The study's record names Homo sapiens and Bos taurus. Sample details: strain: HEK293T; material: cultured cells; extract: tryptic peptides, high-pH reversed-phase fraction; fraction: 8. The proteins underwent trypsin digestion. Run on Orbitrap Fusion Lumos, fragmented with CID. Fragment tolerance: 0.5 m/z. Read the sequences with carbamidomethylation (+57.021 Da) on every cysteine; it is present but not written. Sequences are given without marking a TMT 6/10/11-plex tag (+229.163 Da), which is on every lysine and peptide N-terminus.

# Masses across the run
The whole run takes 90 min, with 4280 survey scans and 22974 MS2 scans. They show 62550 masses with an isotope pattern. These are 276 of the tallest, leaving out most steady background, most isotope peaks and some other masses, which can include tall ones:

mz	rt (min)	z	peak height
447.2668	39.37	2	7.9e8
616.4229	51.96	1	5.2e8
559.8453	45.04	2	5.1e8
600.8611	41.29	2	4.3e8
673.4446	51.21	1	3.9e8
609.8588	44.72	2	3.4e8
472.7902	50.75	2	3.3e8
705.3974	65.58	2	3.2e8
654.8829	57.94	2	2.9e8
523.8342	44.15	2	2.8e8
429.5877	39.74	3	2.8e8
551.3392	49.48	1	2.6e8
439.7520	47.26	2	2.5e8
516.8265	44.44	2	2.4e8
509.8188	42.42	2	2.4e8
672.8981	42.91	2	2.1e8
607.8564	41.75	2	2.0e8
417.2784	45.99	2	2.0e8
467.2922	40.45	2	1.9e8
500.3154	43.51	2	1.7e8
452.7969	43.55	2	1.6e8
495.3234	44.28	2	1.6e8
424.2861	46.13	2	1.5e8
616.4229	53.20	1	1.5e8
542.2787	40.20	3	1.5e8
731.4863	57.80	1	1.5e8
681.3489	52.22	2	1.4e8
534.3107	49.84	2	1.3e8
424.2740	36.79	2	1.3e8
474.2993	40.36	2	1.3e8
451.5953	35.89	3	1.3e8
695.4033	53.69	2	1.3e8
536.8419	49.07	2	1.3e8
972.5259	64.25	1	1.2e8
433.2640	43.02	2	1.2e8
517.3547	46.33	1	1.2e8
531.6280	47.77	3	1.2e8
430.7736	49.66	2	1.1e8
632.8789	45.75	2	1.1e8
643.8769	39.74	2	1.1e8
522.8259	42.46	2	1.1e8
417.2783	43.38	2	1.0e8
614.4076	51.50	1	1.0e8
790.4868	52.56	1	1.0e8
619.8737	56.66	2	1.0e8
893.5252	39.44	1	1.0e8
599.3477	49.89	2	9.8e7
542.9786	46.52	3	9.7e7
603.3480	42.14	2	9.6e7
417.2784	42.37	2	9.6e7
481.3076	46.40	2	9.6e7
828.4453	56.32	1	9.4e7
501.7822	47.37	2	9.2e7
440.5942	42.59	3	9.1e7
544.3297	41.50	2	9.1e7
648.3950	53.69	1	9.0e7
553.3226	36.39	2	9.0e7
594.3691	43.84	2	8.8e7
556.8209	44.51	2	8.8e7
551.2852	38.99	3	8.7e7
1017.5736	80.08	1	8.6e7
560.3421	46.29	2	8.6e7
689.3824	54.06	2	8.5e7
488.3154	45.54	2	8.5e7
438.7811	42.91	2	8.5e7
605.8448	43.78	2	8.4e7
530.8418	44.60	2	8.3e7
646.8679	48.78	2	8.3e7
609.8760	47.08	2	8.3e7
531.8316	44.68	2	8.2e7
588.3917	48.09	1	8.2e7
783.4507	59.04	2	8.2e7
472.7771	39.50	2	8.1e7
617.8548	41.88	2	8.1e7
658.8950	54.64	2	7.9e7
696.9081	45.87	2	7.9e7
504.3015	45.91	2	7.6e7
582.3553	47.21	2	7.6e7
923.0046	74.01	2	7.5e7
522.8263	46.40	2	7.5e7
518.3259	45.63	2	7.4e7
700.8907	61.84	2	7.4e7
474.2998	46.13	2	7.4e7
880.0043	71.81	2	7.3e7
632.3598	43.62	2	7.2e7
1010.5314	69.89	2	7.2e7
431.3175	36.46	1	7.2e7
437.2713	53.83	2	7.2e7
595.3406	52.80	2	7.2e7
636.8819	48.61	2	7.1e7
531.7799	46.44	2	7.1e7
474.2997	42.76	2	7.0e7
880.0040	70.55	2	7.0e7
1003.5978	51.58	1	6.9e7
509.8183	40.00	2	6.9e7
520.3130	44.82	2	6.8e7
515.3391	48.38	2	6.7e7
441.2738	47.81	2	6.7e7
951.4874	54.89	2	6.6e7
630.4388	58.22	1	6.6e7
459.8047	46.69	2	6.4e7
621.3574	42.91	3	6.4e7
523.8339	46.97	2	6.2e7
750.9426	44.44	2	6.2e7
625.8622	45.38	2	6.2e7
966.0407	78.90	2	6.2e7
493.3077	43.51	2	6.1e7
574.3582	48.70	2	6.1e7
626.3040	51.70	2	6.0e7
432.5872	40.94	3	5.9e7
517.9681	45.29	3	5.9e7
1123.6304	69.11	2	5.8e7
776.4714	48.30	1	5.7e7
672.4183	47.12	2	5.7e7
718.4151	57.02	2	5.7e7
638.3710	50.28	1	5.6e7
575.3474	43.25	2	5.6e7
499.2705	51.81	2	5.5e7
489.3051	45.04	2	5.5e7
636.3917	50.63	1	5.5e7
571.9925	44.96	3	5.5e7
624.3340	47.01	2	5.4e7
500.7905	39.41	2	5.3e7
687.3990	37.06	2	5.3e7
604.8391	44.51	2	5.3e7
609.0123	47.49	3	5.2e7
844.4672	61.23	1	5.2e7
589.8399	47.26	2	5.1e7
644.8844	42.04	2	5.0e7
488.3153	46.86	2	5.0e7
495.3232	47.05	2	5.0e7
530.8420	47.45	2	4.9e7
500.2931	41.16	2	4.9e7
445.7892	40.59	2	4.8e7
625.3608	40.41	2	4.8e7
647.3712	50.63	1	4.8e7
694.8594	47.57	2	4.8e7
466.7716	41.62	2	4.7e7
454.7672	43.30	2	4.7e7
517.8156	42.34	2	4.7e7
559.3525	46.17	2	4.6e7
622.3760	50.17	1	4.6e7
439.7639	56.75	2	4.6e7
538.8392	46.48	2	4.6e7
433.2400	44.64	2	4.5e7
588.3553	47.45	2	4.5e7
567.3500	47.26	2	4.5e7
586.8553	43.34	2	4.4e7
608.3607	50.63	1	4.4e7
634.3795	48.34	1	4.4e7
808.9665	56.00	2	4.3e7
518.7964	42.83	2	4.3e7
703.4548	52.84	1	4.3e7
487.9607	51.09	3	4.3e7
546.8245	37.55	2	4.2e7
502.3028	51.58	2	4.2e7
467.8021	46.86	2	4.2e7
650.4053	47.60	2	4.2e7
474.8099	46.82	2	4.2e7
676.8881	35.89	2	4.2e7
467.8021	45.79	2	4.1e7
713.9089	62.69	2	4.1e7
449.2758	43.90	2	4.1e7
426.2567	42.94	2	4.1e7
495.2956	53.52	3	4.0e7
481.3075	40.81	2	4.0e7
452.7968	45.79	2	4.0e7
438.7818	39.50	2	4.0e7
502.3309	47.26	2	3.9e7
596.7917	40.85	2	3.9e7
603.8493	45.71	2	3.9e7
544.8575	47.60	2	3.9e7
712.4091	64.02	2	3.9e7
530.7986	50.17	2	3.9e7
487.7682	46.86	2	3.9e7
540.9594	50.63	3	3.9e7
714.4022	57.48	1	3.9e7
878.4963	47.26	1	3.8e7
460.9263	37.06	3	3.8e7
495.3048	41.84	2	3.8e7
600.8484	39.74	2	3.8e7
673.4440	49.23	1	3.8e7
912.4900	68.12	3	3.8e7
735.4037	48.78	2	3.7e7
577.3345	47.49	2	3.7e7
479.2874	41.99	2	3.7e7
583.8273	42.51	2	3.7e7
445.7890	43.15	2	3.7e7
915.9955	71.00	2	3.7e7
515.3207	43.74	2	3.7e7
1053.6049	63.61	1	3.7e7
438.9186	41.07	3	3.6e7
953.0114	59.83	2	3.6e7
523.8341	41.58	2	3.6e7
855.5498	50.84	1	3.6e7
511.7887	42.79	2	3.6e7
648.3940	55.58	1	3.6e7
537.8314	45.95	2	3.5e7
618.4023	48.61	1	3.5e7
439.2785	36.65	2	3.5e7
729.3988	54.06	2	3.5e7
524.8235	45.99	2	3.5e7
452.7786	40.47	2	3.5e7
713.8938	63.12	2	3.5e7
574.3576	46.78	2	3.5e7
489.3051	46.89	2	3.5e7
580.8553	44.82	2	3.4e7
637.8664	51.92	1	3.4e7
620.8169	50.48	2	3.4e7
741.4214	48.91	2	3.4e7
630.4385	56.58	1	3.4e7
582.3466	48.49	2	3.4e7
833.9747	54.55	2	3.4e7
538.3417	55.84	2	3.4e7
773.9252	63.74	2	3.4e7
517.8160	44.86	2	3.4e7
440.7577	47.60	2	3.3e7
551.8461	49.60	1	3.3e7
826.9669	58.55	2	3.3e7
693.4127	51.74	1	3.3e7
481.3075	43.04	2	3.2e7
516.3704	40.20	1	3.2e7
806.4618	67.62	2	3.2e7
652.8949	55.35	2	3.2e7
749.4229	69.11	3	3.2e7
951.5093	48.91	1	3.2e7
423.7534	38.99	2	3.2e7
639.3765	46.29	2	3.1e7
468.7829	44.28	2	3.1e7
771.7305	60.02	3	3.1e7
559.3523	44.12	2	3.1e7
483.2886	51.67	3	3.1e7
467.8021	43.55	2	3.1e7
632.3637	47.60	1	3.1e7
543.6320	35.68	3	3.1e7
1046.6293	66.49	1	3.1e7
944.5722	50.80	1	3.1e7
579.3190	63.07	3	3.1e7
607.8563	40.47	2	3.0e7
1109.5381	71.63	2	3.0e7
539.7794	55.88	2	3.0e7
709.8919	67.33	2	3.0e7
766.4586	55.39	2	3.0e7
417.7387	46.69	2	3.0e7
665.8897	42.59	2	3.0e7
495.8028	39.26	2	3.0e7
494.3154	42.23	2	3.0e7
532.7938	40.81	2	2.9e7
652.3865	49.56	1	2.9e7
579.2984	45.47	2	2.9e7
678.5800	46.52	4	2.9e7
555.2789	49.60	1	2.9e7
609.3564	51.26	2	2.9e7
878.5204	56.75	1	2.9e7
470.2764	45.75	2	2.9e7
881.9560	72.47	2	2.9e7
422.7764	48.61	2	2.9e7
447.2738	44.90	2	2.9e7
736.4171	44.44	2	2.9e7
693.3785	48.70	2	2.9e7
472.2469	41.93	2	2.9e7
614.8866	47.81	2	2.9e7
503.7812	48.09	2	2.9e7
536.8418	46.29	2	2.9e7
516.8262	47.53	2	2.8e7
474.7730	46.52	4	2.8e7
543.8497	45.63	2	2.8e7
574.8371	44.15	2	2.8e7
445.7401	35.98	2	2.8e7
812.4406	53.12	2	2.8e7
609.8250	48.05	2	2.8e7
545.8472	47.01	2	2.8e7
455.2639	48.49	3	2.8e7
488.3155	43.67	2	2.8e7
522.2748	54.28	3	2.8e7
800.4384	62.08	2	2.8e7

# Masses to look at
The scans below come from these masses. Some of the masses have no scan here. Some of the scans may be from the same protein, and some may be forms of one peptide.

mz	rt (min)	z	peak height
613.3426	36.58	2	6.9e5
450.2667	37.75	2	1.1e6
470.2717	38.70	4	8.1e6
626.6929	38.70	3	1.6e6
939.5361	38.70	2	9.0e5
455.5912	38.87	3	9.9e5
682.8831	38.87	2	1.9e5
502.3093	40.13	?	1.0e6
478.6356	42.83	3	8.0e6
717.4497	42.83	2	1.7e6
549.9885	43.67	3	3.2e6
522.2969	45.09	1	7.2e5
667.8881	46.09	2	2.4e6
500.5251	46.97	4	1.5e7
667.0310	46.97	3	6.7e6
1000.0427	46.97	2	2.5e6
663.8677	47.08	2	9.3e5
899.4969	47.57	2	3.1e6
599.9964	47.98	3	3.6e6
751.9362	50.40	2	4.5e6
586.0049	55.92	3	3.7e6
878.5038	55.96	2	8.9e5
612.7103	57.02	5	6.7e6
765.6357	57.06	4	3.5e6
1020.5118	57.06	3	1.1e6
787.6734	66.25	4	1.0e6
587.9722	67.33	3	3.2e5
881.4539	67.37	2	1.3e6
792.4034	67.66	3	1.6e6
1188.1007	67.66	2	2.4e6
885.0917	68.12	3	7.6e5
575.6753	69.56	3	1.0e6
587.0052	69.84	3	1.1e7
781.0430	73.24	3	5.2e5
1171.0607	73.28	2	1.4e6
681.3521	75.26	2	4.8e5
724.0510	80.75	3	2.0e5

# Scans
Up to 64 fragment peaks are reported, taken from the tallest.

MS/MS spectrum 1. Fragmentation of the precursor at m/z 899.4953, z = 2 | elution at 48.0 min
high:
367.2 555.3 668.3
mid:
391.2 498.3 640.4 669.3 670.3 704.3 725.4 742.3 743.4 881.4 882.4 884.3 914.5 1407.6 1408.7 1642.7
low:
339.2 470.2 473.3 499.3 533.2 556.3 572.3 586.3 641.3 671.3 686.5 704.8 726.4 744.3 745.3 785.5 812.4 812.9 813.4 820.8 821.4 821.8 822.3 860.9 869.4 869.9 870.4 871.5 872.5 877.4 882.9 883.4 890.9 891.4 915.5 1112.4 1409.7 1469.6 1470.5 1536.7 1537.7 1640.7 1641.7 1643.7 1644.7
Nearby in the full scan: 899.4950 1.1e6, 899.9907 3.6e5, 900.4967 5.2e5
Labelled peaks:
- 391.2: y3
- 498.3: y8-18(2+)
- 668.3: b2-18
- 686.5: b2
- 704.3: b8(2+)
- 785.5: b3
- 812.4: b10(2+)
- 884.3: y7
- 914.5: b4
- 915.5: b4 M+1
- 1112.4: y9
- 1407.6: b8
- 1408.7: b8 M+1
- 1469.6: y10
- 1470.5: y10 M+1
- 1536.7: b9
- 1537.7: b9 M+1
Best candidate: VKVETYNDESR
Conf.: 95%
Competing matches: none close

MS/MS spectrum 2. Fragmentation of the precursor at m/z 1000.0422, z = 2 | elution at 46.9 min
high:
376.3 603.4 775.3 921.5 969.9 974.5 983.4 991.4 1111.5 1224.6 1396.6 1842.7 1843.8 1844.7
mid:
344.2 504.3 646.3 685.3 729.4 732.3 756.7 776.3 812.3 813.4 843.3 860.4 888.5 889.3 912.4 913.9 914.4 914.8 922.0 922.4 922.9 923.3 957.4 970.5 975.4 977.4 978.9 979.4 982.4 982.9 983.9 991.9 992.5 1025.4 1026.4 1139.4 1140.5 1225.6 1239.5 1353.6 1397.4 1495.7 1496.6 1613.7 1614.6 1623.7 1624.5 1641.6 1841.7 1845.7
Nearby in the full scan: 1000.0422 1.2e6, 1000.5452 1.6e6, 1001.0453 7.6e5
Labelled peaks:
- 376.3: y1
- 504.3: y2
- 603.4: y3
- 646.3: b3
- 732.3: y4
- 775.3: b4
- 776.3: b4 M+1
- 812.3: b11(2+)
- 843.3: y5-17
- 860.4: y5
- 888.5: b5
- 889.3: b5 M+1
- 957.4: y6-17
- 974.5: y6
- 975.4: y6 M+1
- 991.4: precursor-18(2+)
- 991.9: precursor-17(2+)
- 1025.4: b6
- 1111.5: y7
- 1139.4: b7
- 1224.6: y8
- 1225.6: y8 M+1
- 1239.5: a8
- 1353.6: y9
- 1396.6: b9
- 1397.4: b9 M+1
- 1495.7: b10
- 1496.6: b10 M+1
- 1613.7: y11
- 1623.7: b11
- 1624.5: b11 M+1
Best candidate: RMEELHNQEVQK
Conf.: 99%
Competing matches: none close

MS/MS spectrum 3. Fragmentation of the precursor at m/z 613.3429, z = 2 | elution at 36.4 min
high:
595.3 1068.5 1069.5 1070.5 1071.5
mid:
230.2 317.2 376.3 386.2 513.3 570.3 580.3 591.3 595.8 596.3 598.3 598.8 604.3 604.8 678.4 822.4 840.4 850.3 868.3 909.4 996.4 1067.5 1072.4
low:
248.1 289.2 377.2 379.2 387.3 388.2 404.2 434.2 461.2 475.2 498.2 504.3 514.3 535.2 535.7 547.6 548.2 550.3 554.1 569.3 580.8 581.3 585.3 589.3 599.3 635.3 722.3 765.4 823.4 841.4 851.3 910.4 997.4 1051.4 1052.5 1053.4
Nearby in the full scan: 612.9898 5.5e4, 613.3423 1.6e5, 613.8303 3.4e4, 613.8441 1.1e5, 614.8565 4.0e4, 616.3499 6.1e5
Labelled peaks:
- 289.2: a1
- 317.2: b1
- 376.3: y1
- 377.2: y1 M+1
- 386.2: b2-18
- 404.2: b2
- 461.2: b3
- 504.3: y2
- 548.2: b4
- 591.3: y3
- 604.3: precursor-18(2+)
- 635.3: b5
- 678.4: y4
- 722.3: b6
- 765.4: y5
- 822.4: y6
- 823.4: y6 M+1
- 850.3: b7
- 851.3: b7 M+1
- 909.4: y7
- 910.4: y7 M+1
Best candidate: SSGSSSQK
Conf.: 99%
Competing matches: none close

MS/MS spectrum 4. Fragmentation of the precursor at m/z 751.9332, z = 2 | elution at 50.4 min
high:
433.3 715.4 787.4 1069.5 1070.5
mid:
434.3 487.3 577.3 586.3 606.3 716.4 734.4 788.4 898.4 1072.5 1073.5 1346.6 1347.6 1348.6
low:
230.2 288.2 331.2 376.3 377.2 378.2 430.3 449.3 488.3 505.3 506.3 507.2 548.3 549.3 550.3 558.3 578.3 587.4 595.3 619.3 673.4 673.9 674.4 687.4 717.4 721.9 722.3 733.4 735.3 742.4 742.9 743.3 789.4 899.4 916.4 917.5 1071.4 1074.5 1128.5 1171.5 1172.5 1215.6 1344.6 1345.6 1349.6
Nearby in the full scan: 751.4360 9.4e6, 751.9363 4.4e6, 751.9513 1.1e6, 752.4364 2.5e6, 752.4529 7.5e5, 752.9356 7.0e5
Labelled peaks: no ion series assigned
Best candidate: none found

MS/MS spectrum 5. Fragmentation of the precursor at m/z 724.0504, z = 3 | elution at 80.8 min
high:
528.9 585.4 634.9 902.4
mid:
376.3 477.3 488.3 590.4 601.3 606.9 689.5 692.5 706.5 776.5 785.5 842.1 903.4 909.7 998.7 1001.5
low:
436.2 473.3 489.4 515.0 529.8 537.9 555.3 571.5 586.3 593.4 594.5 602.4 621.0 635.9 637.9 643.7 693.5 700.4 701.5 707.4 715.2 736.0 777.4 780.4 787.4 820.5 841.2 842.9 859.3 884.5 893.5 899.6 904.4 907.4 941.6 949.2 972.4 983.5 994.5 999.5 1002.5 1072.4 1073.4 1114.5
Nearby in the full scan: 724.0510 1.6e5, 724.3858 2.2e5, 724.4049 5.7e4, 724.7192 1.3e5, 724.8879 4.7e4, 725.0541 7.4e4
Labelled peaks:
- 473.3: b7(2+)
- 488.3: y4
- 489.4: y4 M+1
- 528.9: b8(2+)
- 585.4: b9(2+)
- 601.3: y5
- 602.4: y5 M+1
- 634.9: b10(2+)
- 692.5: b11(2+)
- 700.4: y6
- 736.0: b12(2+)
- 776.5: b13-18(2+)
- 785.5: b13(2+)
- 787.4: y7
- 842.1: b14(2+)
- 884.5: y8-18
- 899.6: b15(2+)
- 902.4: y8
- 903.4: y8 M+1
- 949.2: b16(2+)
- 983.5: y9-18
- 998.7: b17(2+)
- 1001.5: y9
- 1002.5: y9 M+1
- 1114.5: y10
Best candidate: GHYTEGAE[-18.0106]LVDSVLDVVR
Conf.: 65%
Competing matches: GHYTE[-18.0106]GAELVDSVLDVVR [10%]; GHYT[-18.0106]EGAELVDSVLDVVR [10%]
The doubt is over which residue is modified.

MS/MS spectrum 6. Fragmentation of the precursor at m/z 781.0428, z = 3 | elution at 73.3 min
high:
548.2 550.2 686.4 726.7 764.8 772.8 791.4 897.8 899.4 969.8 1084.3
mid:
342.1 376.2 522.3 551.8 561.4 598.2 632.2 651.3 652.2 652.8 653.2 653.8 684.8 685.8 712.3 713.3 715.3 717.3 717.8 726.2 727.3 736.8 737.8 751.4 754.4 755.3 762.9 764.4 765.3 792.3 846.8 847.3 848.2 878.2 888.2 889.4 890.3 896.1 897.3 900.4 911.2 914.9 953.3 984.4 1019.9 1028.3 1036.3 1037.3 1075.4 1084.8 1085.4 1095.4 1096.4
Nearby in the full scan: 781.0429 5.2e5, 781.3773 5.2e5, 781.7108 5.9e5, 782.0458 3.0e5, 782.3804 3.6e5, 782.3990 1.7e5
Labelled peaks:
- 548.2: y4
- 598.2: b4
- 653.2: b10(2+)
- 717.3: b11-18(2+)
- 726.7: b11(2+)
- 791.4: y6
- 792.3: y6 M+1
- 890.3: y7
- 897.8: b14(2+)
- 899.4: b6
- 900.4: b6 M+1
- 1037.3: y8
- 1084.3: b17(2+)
Best candidate: APEAWDYGQGFVNEEMIR
Conf.: 90%
Competing matches: none close

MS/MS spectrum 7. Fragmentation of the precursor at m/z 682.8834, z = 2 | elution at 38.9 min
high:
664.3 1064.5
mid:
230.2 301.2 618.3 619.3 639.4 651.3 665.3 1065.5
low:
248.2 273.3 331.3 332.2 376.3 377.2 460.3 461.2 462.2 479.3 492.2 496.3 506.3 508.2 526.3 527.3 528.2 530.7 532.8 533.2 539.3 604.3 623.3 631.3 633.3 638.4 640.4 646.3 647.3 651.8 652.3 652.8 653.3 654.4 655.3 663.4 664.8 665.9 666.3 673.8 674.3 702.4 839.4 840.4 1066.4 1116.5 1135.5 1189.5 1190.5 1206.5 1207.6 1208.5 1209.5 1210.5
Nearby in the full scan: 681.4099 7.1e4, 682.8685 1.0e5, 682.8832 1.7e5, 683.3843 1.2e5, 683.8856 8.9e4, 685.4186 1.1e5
Labelled peaks:
- 273.3: a1
- 301.2: b1
- 508.2: b3-18
- 526.3: b3
- 532.8: y9(2+)
- 631.3: y5
- 646.3: b4-17
- 647.3: b4-17 M+1
- 663.4: b4
- 702.4: y6
- 839.4: y7
- 840.4: y7 M+1
- 1064.5: y9
- 1065.5: y9 M+1
- 1190.5: b9
Best candidate: APQHAQQSIR
Conf.: 99%
Competing matches: none close

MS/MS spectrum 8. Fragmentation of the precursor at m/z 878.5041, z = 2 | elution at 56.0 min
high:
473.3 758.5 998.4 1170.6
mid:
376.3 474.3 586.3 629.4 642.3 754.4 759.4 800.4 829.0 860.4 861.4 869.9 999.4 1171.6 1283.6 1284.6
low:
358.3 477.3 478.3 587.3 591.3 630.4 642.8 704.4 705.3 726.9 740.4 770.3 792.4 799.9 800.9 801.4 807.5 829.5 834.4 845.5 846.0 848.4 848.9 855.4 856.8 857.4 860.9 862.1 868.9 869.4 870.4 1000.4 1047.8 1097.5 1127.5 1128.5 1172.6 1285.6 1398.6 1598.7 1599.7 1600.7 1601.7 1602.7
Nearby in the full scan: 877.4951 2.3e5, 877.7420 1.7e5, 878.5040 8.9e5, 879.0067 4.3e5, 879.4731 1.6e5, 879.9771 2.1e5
Labelled peaks:
- 358.3: b1
- 473.3: b2
- 474.3: b2 M+1
- 586.3: b3
- 587.3: b3 M+1
- 629.4: y3
- 630.4: y3 M+1
- 642.3: y9(2+)
- 740.4: y4-18
- 758.5: y4
- 759.4: y4 M+1
- 770.3: b5
- 855.4: y5-18 or a6
- 869.4: precursor-18(2+)
- 998.4: b7
- 999.4: b7 M+1
- 1127.5: b8
- 1128.5: b8 M+1
- 1170.6: y8
- 1171.6: y8 M+1
- 1283.6: y9
- 1284.6: y9 M+1
- 1398.6: y10
Best candidate: QDLPSLDEKPR
Conf.: 99%
Competing matches: none close

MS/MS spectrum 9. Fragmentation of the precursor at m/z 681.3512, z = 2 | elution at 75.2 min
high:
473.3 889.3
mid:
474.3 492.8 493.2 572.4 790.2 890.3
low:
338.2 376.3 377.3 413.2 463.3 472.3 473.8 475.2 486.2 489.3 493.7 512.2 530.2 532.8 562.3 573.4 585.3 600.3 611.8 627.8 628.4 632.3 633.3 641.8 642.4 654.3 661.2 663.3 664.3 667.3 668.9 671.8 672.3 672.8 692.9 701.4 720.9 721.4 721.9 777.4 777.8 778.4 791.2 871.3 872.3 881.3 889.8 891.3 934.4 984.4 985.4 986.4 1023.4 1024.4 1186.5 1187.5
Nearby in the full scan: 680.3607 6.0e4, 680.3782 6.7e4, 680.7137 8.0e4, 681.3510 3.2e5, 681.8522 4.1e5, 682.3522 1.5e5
Labelled peaks: no ion series assigned
Best candidate: unknown

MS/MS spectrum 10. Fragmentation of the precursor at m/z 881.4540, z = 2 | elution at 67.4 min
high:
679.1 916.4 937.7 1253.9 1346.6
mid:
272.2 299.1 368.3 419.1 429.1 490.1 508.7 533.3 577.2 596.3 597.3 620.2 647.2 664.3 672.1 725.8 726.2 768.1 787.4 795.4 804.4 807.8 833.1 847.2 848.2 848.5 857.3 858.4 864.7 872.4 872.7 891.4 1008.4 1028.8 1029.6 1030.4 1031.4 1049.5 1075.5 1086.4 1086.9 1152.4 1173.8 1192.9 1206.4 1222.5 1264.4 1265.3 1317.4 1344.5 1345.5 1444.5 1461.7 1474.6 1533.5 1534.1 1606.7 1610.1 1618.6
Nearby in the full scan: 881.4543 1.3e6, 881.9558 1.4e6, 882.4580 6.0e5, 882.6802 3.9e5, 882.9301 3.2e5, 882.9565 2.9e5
Labelled peaks:
- 429.1: b2
- 533.3: y4
- 620.2: y5
- 787.4: b5
- 872.4: precursor-18(2+)
- 916.4: b6
- 1029.6: b7
- 1030.4: b7 M+1
- 1344.5: b10
- 1345.5: b10 M+1
- 1444.5: y12-17
- 1461.7: y12
Best candidate: AQQMVEILSDENR
Conf.: 99%
Competing matches: none close

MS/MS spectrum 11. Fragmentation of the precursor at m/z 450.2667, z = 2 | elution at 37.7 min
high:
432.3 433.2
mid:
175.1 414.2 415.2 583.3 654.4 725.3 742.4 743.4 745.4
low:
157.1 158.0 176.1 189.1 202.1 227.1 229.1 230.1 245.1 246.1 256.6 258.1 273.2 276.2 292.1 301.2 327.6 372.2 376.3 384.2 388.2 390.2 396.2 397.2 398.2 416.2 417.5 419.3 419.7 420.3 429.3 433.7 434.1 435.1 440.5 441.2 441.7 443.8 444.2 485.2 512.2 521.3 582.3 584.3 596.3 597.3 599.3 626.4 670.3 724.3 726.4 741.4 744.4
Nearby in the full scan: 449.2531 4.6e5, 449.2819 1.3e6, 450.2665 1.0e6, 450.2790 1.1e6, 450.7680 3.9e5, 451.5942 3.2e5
Labelled peaks:
- 157.1: y1-18
- 158.0: y1-17
- 175.1: y1
- 229.1: y2-17
- 246.1: y2
- 273.2: a1
- 301.2: b1
- 388.2: y4
- 398.2: b2-17
- 415.2: b2
- 441.2: precursor-18(2+)
- 485.2: y5
- 512.2: b3
- 582.3: y6-17
- 583.3: b4
- 584.3: b4 M+1
- 599.3: y6
- 654.4: b5
- 725.3: b6
- 726.4: b6 M+1
Best candidate: ANPAAAR
Conf.: 99%
Competing matches: none close

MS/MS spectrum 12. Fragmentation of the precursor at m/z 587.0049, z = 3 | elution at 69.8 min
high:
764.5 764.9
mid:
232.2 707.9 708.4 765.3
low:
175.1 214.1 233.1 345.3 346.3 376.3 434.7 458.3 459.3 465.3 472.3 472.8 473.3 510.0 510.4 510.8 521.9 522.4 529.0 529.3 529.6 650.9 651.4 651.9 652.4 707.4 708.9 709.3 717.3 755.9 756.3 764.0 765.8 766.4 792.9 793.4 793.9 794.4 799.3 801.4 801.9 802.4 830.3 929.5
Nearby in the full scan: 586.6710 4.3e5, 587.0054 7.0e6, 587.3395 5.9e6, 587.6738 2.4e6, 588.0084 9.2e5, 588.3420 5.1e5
Labelled peaks:
- 175.1: y1
- 232.2: y2
- 345.3: y3
- 458.3: y4
- 459.3: b2
- 465.3: y6(2+)
- 651.4: b7(2+) or y9(2+)
- 707.9: b8(2+)
- 717.3: b4
- 764.5: b9(2+)
- 792.9: b10(2+)
Best candidate: NDEELNKLLGR
Conf.: 50%
Competing matches: NDEELNKLLGGV [35%]; none of these [15%]
The evidence is split between these peptides.

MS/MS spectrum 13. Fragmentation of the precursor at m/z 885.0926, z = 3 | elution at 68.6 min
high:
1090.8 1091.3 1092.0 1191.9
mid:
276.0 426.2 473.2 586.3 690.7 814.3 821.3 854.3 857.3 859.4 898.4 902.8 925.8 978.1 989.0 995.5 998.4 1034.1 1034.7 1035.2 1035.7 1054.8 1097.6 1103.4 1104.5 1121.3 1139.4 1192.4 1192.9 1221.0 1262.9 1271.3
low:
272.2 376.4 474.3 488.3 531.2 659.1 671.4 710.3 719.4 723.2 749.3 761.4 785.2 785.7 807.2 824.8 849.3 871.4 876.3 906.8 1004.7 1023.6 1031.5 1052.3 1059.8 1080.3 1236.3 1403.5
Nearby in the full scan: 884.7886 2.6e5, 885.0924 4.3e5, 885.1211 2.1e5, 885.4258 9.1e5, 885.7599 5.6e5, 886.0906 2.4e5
Labelled peaks: no ion series assigned
Best candidate: unknown

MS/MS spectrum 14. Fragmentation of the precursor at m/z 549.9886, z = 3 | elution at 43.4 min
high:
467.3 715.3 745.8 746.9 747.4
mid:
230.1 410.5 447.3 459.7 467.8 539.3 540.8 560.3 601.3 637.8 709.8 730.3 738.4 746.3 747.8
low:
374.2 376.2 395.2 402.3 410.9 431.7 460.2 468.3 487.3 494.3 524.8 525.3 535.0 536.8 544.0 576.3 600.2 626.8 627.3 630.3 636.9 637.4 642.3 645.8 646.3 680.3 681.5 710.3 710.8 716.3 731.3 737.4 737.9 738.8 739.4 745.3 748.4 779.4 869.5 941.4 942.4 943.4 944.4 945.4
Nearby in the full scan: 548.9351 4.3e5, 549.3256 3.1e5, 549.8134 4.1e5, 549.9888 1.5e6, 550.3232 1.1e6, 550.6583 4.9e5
Labelled peaks:
- 374.2: b2
- 376.2: y1
- 447.3: y2
- 467.3: y4(2+)
- 524.8: y5(2+)
- 536.8: b6(2+)
- 544.0: precursor-18(3+)
- 576.3: y3
- 600.2: b4
- 601.3: b7(2+)
- 636.9: b8(2+)
- 637.8: y7(2+)
- 681.5: y8(2+)
- 715.3: b5
- 716.3: b5 M+1
Best candidate: GSPEDKEAK
Conf.: 99%
Competing matches: none close

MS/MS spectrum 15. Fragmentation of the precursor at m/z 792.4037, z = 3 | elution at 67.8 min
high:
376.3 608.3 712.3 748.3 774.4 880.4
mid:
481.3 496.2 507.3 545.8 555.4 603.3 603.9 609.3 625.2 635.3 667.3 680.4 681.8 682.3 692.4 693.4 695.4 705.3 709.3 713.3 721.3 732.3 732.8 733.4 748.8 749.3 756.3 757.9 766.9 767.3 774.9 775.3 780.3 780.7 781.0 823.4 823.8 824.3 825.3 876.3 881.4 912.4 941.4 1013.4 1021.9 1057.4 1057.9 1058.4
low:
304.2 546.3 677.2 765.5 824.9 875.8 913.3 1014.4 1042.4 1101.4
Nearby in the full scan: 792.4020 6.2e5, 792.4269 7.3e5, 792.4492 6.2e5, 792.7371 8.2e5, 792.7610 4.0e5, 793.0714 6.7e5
Labelled peaks:
- 496.2: y4
- 507.3: y9(2+)
- 625.2: y5
- 681.8: b11(2+)
- 712.3: y6
- 713.3: y6 M+1
- 732.3: b12(2+)
- 748.3: y14(2+)
- 766.9: b13-18(2+)
- 767.3: b5
- 823.4: b14-18(2+)
- 825.3: y7
- 880.4: b6
- 881.4: b6 M+1
- 912.4: y8
- 913.3: y8 M+1
- 1013.4: y9
- 1014.4: y9 M+1
- 1057.9: b18(2+)
Best candidate: YESSALPSGQLTSLSEYASR
Conf.: 90%
Competing matches: none close

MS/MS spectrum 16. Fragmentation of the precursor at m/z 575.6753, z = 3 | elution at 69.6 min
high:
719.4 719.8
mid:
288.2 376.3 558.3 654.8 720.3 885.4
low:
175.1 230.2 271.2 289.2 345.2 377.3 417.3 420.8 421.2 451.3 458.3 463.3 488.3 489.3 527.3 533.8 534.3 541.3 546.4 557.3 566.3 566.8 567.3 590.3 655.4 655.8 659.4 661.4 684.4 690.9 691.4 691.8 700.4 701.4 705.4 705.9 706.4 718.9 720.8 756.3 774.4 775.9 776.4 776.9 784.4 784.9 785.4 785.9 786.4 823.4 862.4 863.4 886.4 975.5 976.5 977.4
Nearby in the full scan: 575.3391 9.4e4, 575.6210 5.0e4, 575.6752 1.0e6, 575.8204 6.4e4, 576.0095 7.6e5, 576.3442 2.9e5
Labelled peaks:
- 175.1: y1
- 271.2: y2-17
- 288.2: y2
- 345.2: b1
- 417.3: y3
- 420.8: b5(2+)
- 458.3: b2
- 533.8: b7(2+)
- 546.4: y4
- 590.3: b8(2+)
- 654.8: b9(2+)
- 659.4: y5
- 684.4: b4
- 690.9: y11(2+)
- 719.4: b10(2+)
- 775.9: b11(2+)
- 885.4: y7
- 886.4: y7 M+1
Best candidate: DILLRPELEELR
Conf.: 99%
Competing matches: none close

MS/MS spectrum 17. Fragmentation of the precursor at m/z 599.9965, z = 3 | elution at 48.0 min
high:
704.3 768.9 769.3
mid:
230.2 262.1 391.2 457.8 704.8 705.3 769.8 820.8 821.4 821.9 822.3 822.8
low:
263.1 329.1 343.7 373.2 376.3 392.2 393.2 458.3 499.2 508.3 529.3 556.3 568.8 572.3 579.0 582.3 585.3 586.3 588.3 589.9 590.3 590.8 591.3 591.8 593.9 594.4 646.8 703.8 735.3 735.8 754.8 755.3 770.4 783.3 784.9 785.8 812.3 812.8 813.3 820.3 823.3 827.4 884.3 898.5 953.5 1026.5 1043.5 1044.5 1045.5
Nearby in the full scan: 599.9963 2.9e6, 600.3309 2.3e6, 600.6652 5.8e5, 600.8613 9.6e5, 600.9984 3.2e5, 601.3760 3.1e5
The same neutral mass as scan 1, in a different charge state and at about the same time. Recurring here: that scan's b8(2+), b10(2+), y3 and y7.
Labelled peaks:
- 262.1: y2
- 329.1: b1
- 343.7: b2(2+)
- 373.2: y3-18
- 391.2: y3
- 393.2: b3(2+)
- 457.8: b4(2+)
- 508.3: b5(2+)
- 589.9: b6(2+)
- 646.8: b7(2+)
- 704.3: b8(2+)
- 735.3: y10(2+)
- 768.9: b9(2+)
- 783.3: y6
- 812.3: b10(2+)
- 884.3: y7
Best candidate: VKVETYNDESR
Conf.: 99%
Competing matches: none close

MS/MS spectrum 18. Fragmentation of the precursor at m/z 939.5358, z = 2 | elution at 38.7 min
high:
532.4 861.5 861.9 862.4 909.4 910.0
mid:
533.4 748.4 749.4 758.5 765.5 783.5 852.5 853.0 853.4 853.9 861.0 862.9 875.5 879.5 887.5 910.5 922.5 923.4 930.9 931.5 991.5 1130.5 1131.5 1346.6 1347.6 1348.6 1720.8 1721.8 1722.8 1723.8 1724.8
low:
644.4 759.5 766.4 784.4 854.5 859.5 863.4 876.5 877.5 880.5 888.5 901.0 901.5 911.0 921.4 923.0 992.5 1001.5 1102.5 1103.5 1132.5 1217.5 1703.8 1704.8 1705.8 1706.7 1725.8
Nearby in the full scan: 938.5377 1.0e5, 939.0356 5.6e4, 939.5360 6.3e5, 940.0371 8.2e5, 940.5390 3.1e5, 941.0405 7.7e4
Labelled peaks:
- 532.4: y2
- 533.4: y2 M+1
- 644.4: b2
- 748.4: y4
- 749.4: y4 M+1
- 758.5: b3
- 759.5: b3 M+1
- 852.5: b9(2+)
- 859.5: a4 or y5-18
- 887.5: b4
- 888.5: b4 M+1
- 991.5: y6
- 992.5: y6 M+1
- 1001.5: b5
- 1102.5: y7-18
- 1103.5: y7-17
- 1130.5: b6
- 1131.5: b6 M+1
- 1346.6: b8
- 1347.6: b8 M+1
Best candidate: GKNENESEKR
Conf.: 99%
Competing matches: none close

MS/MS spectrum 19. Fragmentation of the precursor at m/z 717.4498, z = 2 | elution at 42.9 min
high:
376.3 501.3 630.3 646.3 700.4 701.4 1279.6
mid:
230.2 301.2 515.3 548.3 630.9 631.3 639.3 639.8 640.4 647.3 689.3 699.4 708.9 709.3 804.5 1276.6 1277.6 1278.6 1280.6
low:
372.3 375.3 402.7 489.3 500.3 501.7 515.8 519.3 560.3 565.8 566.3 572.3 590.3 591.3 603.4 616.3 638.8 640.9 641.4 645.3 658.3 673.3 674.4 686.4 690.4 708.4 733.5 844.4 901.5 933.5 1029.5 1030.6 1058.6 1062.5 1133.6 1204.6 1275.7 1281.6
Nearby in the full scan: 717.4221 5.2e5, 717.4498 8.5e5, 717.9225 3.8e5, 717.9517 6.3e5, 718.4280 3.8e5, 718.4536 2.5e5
Labelled peaks:
- 301.2: b1
- 372.3: b2
- 376.3: y1
- 501.3: b3
- 630.3: b4
- 701.4: b5
- 708.4: precursor-18(2+)
- 733.5: y2
- 804.5: y3
- 933.5: y4
- 1058.6: b6
- 1062.5: y5
- 1133.6: y6
Best candidate: AAEEAKK
Conf.: 99%
Competing matches: none close

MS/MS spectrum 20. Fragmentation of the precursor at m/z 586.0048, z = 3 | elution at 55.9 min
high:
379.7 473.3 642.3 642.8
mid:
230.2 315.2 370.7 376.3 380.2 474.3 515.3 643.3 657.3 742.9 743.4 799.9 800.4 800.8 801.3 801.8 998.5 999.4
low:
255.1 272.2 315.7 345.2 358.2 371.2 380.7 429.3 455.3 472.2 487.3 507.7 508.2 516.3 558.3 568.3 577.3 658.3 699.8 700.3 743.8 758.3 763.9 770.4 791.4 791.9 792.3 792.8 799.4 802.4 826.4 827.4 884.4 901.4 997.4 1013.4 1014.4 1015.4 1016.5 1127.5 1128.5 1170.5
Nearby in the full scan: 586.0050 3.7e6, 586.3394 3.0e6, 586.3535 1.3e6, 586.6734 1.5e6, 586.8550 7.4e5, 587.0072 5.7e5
The same neutral mass as scan 8, in a different charge state and at about the same time. Shared peaks include that scan's b1, b2, b5, b7, b8, y4, y8 and y9(2+).
Labelled peaks:
- 255.1: y2-17
- 272.2: y2
- 315.2: y3(2+)
- 358.2: b1
- 379.7: y4(2+)
- 455.3: b2-18
- 473.3: b2
- 474.3: b2 M+1
- 558.3: a3
- 568.3: b3-18
- 642.3: y9(2+)
- 699.8: y10(2+)
- 742.9: b9(2+)
- 758.3: y4
- 770.4: b5
- 791.4: b10(2+)
- 998.5: b7
- 999.4: b7 M+1
- 1127.5: b8
- 1128.5: b8 M+1
- 1170.5: y8
Best candidate: QDLPSLDEKPR
Conf.: 99%
Competing matches: none close

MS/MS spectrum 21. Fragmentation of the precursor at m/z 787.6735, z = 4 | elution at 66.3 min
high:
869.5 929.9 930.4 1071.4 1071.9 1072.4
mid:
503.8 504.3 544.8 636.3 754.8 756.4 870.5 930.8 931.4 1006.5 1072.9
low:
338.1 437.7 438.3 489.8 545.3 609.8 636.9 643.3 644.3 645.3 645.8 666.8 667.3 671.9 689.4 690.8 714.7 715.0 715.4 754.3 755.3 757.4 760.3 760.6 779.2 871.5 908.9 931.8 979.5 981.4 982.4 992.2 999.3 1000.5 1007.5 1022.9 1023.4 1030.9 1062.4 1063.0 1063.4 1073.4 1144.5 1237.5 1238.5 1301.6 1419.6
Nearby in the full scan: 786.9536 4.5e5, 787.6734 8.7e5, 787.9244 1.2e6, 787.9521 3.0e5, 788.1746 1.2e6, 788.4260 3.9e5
Labelled peaks:
- 437.7: y5(2+)
- 503.8: b7(2+)
- 643.3: b4
- 645.8: b10(2+)
- 666.8: y9(2+)
- 715.0: y17(3+)
- 756.4: b5
- 757.4: b5 M+1
- 869.5: b6
- 870.5: b6 M+1
- 908.9: b15(2+)
- 930.4: y14(2+)
- 979.5: y15(2+)
- 992.2: b23(3+)
- 1006.5: b7
- 1007.5: b7 M+1
- 1023.4: y16(2+)
- 1030.9: b17(2+)
- 1071.9: y17(2+)
Best candidate: EIGNLLHPSVPISNDEDVDNKVER
Conf.: 99%
Competing matches: none close

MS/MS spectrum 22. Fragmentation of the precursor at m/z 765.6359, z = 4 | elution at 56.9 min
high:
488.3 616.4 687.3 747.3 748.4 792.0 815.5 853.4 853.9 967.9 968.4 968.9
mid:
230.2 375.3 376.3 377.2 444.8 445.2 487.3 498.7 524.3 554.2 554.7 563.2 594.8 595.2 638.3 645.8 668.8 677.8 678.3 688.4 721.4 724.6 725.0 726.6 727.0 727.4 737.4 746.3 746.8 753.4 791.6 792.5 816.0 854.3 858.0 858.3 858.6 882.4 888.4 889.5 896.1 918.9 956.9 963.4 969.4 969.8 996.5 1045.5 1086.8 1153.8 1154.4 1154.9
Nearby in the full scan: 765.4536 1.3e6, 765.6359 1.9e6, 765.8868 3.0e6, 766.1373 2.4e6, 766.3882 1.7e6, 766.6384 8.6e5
Labelled peaks:
- 375.3: y3
- 488.3: y4
- 498.7: y8(2+)
- 563.2: y9(2+)
- 616.4: y5
- 668.8: y11-18(2+)
- 677.8: y11(2+)
- 687.3: b4
- 688.4: b4 M+1
- 727.0: b14(3+) or y12-17(2+)
- 746.3: b8(2+)
- 753.4: y6
- 853.4: b10(2+)
- 882.4: y7
- 963.4: y14(2+)
- 967.9: b12(2+)
- 996.5: y8
- 1154.4: b15(2+)
Best candidate: ADRDYHFKVDNDENEHQLSLR
Conf.: 99%
Competing matches: none close

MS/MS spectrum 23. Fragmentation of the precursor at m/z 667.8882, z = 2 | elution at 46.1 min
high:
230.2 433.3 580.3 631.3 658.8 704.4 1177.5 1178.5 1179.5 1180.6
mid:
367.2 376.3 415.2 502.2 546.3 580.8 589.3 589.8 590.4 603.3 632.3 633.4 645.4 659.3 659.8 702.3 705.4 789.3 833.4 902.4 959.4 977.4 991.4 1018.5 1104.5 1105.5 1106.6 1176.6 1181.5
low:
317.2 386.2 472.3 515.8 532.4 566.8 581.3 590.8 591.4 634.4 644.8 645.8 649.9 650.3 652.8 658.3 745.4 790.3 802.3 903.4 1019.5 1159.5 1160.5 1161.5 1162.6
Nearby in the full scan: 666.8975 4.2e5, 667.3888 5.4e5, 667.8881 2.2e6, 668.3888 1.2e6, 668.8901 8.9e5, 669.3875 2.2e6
Labelled peaks:
- 317.2: b1
- 376.3: y1
- 415.2: y2-18
- 433.3: y2
- 502.2: b3
- 546.3: y3
- 603.3: a4
- 631.3: b4
- 632.3: b4 M+1
- 633.4: y4
- 634.4: y4 M+1
- 658.8: precursor-18(2+)
- 702.3: b5
- 704.4: y5
- 705.4: y5 M+1
- 789.3: b6
- 790.3: b6 M+1
- 833.4: y6
- 902.4: b7
- 903.4: b7 M+1
- 959.4: b8
- 1018.5: y8
- 1019.5: y8 M+1
Best candidate: SGQEASIGK
Conf.: 99%
Competing matches: none close

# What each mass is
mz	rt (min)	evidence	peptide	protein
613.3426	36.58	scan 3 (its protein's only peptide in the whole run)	SSGSSSQK	CAMSAP2 (rests on one peptide)
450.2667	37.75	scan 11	ANPAAAR	TCOF1
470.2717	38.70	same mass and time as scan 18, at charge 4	GKNENESEKR	EIF1AX (or a close relative)
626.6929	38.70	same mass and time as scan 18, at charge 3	GKNENESEKR	EIF1AX (or a close relative)
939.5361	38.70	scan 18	GKNENESEKR	EIF1AX (or a close relative)
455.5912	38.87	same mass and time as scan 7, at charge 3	APQHAQQSIR	CCNA2
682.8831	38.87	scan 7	APQHAQQSIR	CCNA2
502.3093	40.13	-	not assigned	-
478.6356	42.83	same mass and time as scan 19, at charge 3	AAEEAKK	PSAT1 (or a close relative)
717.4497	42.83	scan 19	AAEEAKK	PSAT1 (or a close relative)
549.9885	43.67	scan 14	GSPEDKEAK	CBS
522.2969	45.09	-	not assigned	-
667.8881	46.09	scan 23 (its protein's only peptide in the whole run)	SGQEASIGK	CWF19L1 (rests on one peptide)
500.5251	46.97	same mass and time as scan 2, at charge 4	RMEELHNQEVQK	NONO
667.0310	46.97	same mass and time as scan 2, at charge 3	RMEELHNQEVQK	NONO
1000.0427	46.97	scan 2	RMEELHNQEVQK	NONO
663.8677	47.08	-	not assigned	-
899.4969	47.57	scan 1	VKVETYNDESR	RPA1
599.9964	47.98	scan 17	VKVETYNDESR	RPA1
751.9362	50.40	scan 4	not assigned	-
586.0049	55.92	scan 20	QDLPSLDEKPR	HSPH1
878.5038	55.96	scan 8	QDLPSLDEKPR	HSPH1
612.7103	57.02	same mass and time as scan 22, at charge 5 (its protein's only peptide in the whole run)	ADRDYHFKVDNDENEHQLSLR	NPM1 (rests on one peptide)
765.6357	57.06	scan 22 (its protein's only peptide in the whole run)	ADRDYHFKVDNDENEHQLSLR	NPM1 (rests on one peptide)
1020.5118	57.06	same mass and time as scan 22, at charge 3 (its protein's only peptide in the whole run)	ADRDYHFKVDNDENEHQLSLR	NPM1 (rests on one peptide)
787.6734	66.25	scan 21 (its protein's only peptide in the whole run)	EIGNLLHPSVPISNDEDVDNKVER	SARS1 (rests on one peptide)
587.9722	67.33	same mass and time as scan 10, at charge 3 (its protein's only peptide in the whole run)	AQQMVEILSDENR	AMOT (rests on one peptide)
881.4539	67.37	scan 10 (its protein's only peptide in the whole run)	AQQMVEILSDENR	AMOT (rests on one peptide)
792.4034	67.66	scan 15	YESSALPSGQLTSLSEYASR	TRAP1
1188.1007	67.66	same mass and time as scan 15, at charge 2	YESSALPSGQLTSLSEYASR	TRAP1
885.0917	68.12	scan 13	not assigned	-
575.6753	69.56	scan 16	DILLRPELEELR	CYB5R3
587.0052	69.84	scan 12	NDEELNKLLGR (uncertain)	H2AC4 (or a close relative), if the peptide is right
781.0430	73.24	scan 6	APEAWDYGQGFVNEEMIR	CYB5R3
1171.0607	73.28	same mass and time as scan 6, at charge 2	APEAWDYGQGFVNEEMIR	CYB5R3
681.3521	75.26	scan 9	not assigned	-
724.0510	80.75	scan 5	GHYTEGAE[-18.0106]LVDSVLDVVR (site uncertain)	TUBB4B (or a close relative)

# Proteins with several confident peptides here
- Scans 6 and 16: 2 peptides of NADH-cytochrome b5 reductase 3 (CYB5R3, P00387). These scans cover residues 215-226 and 242-259 of its 301 residues.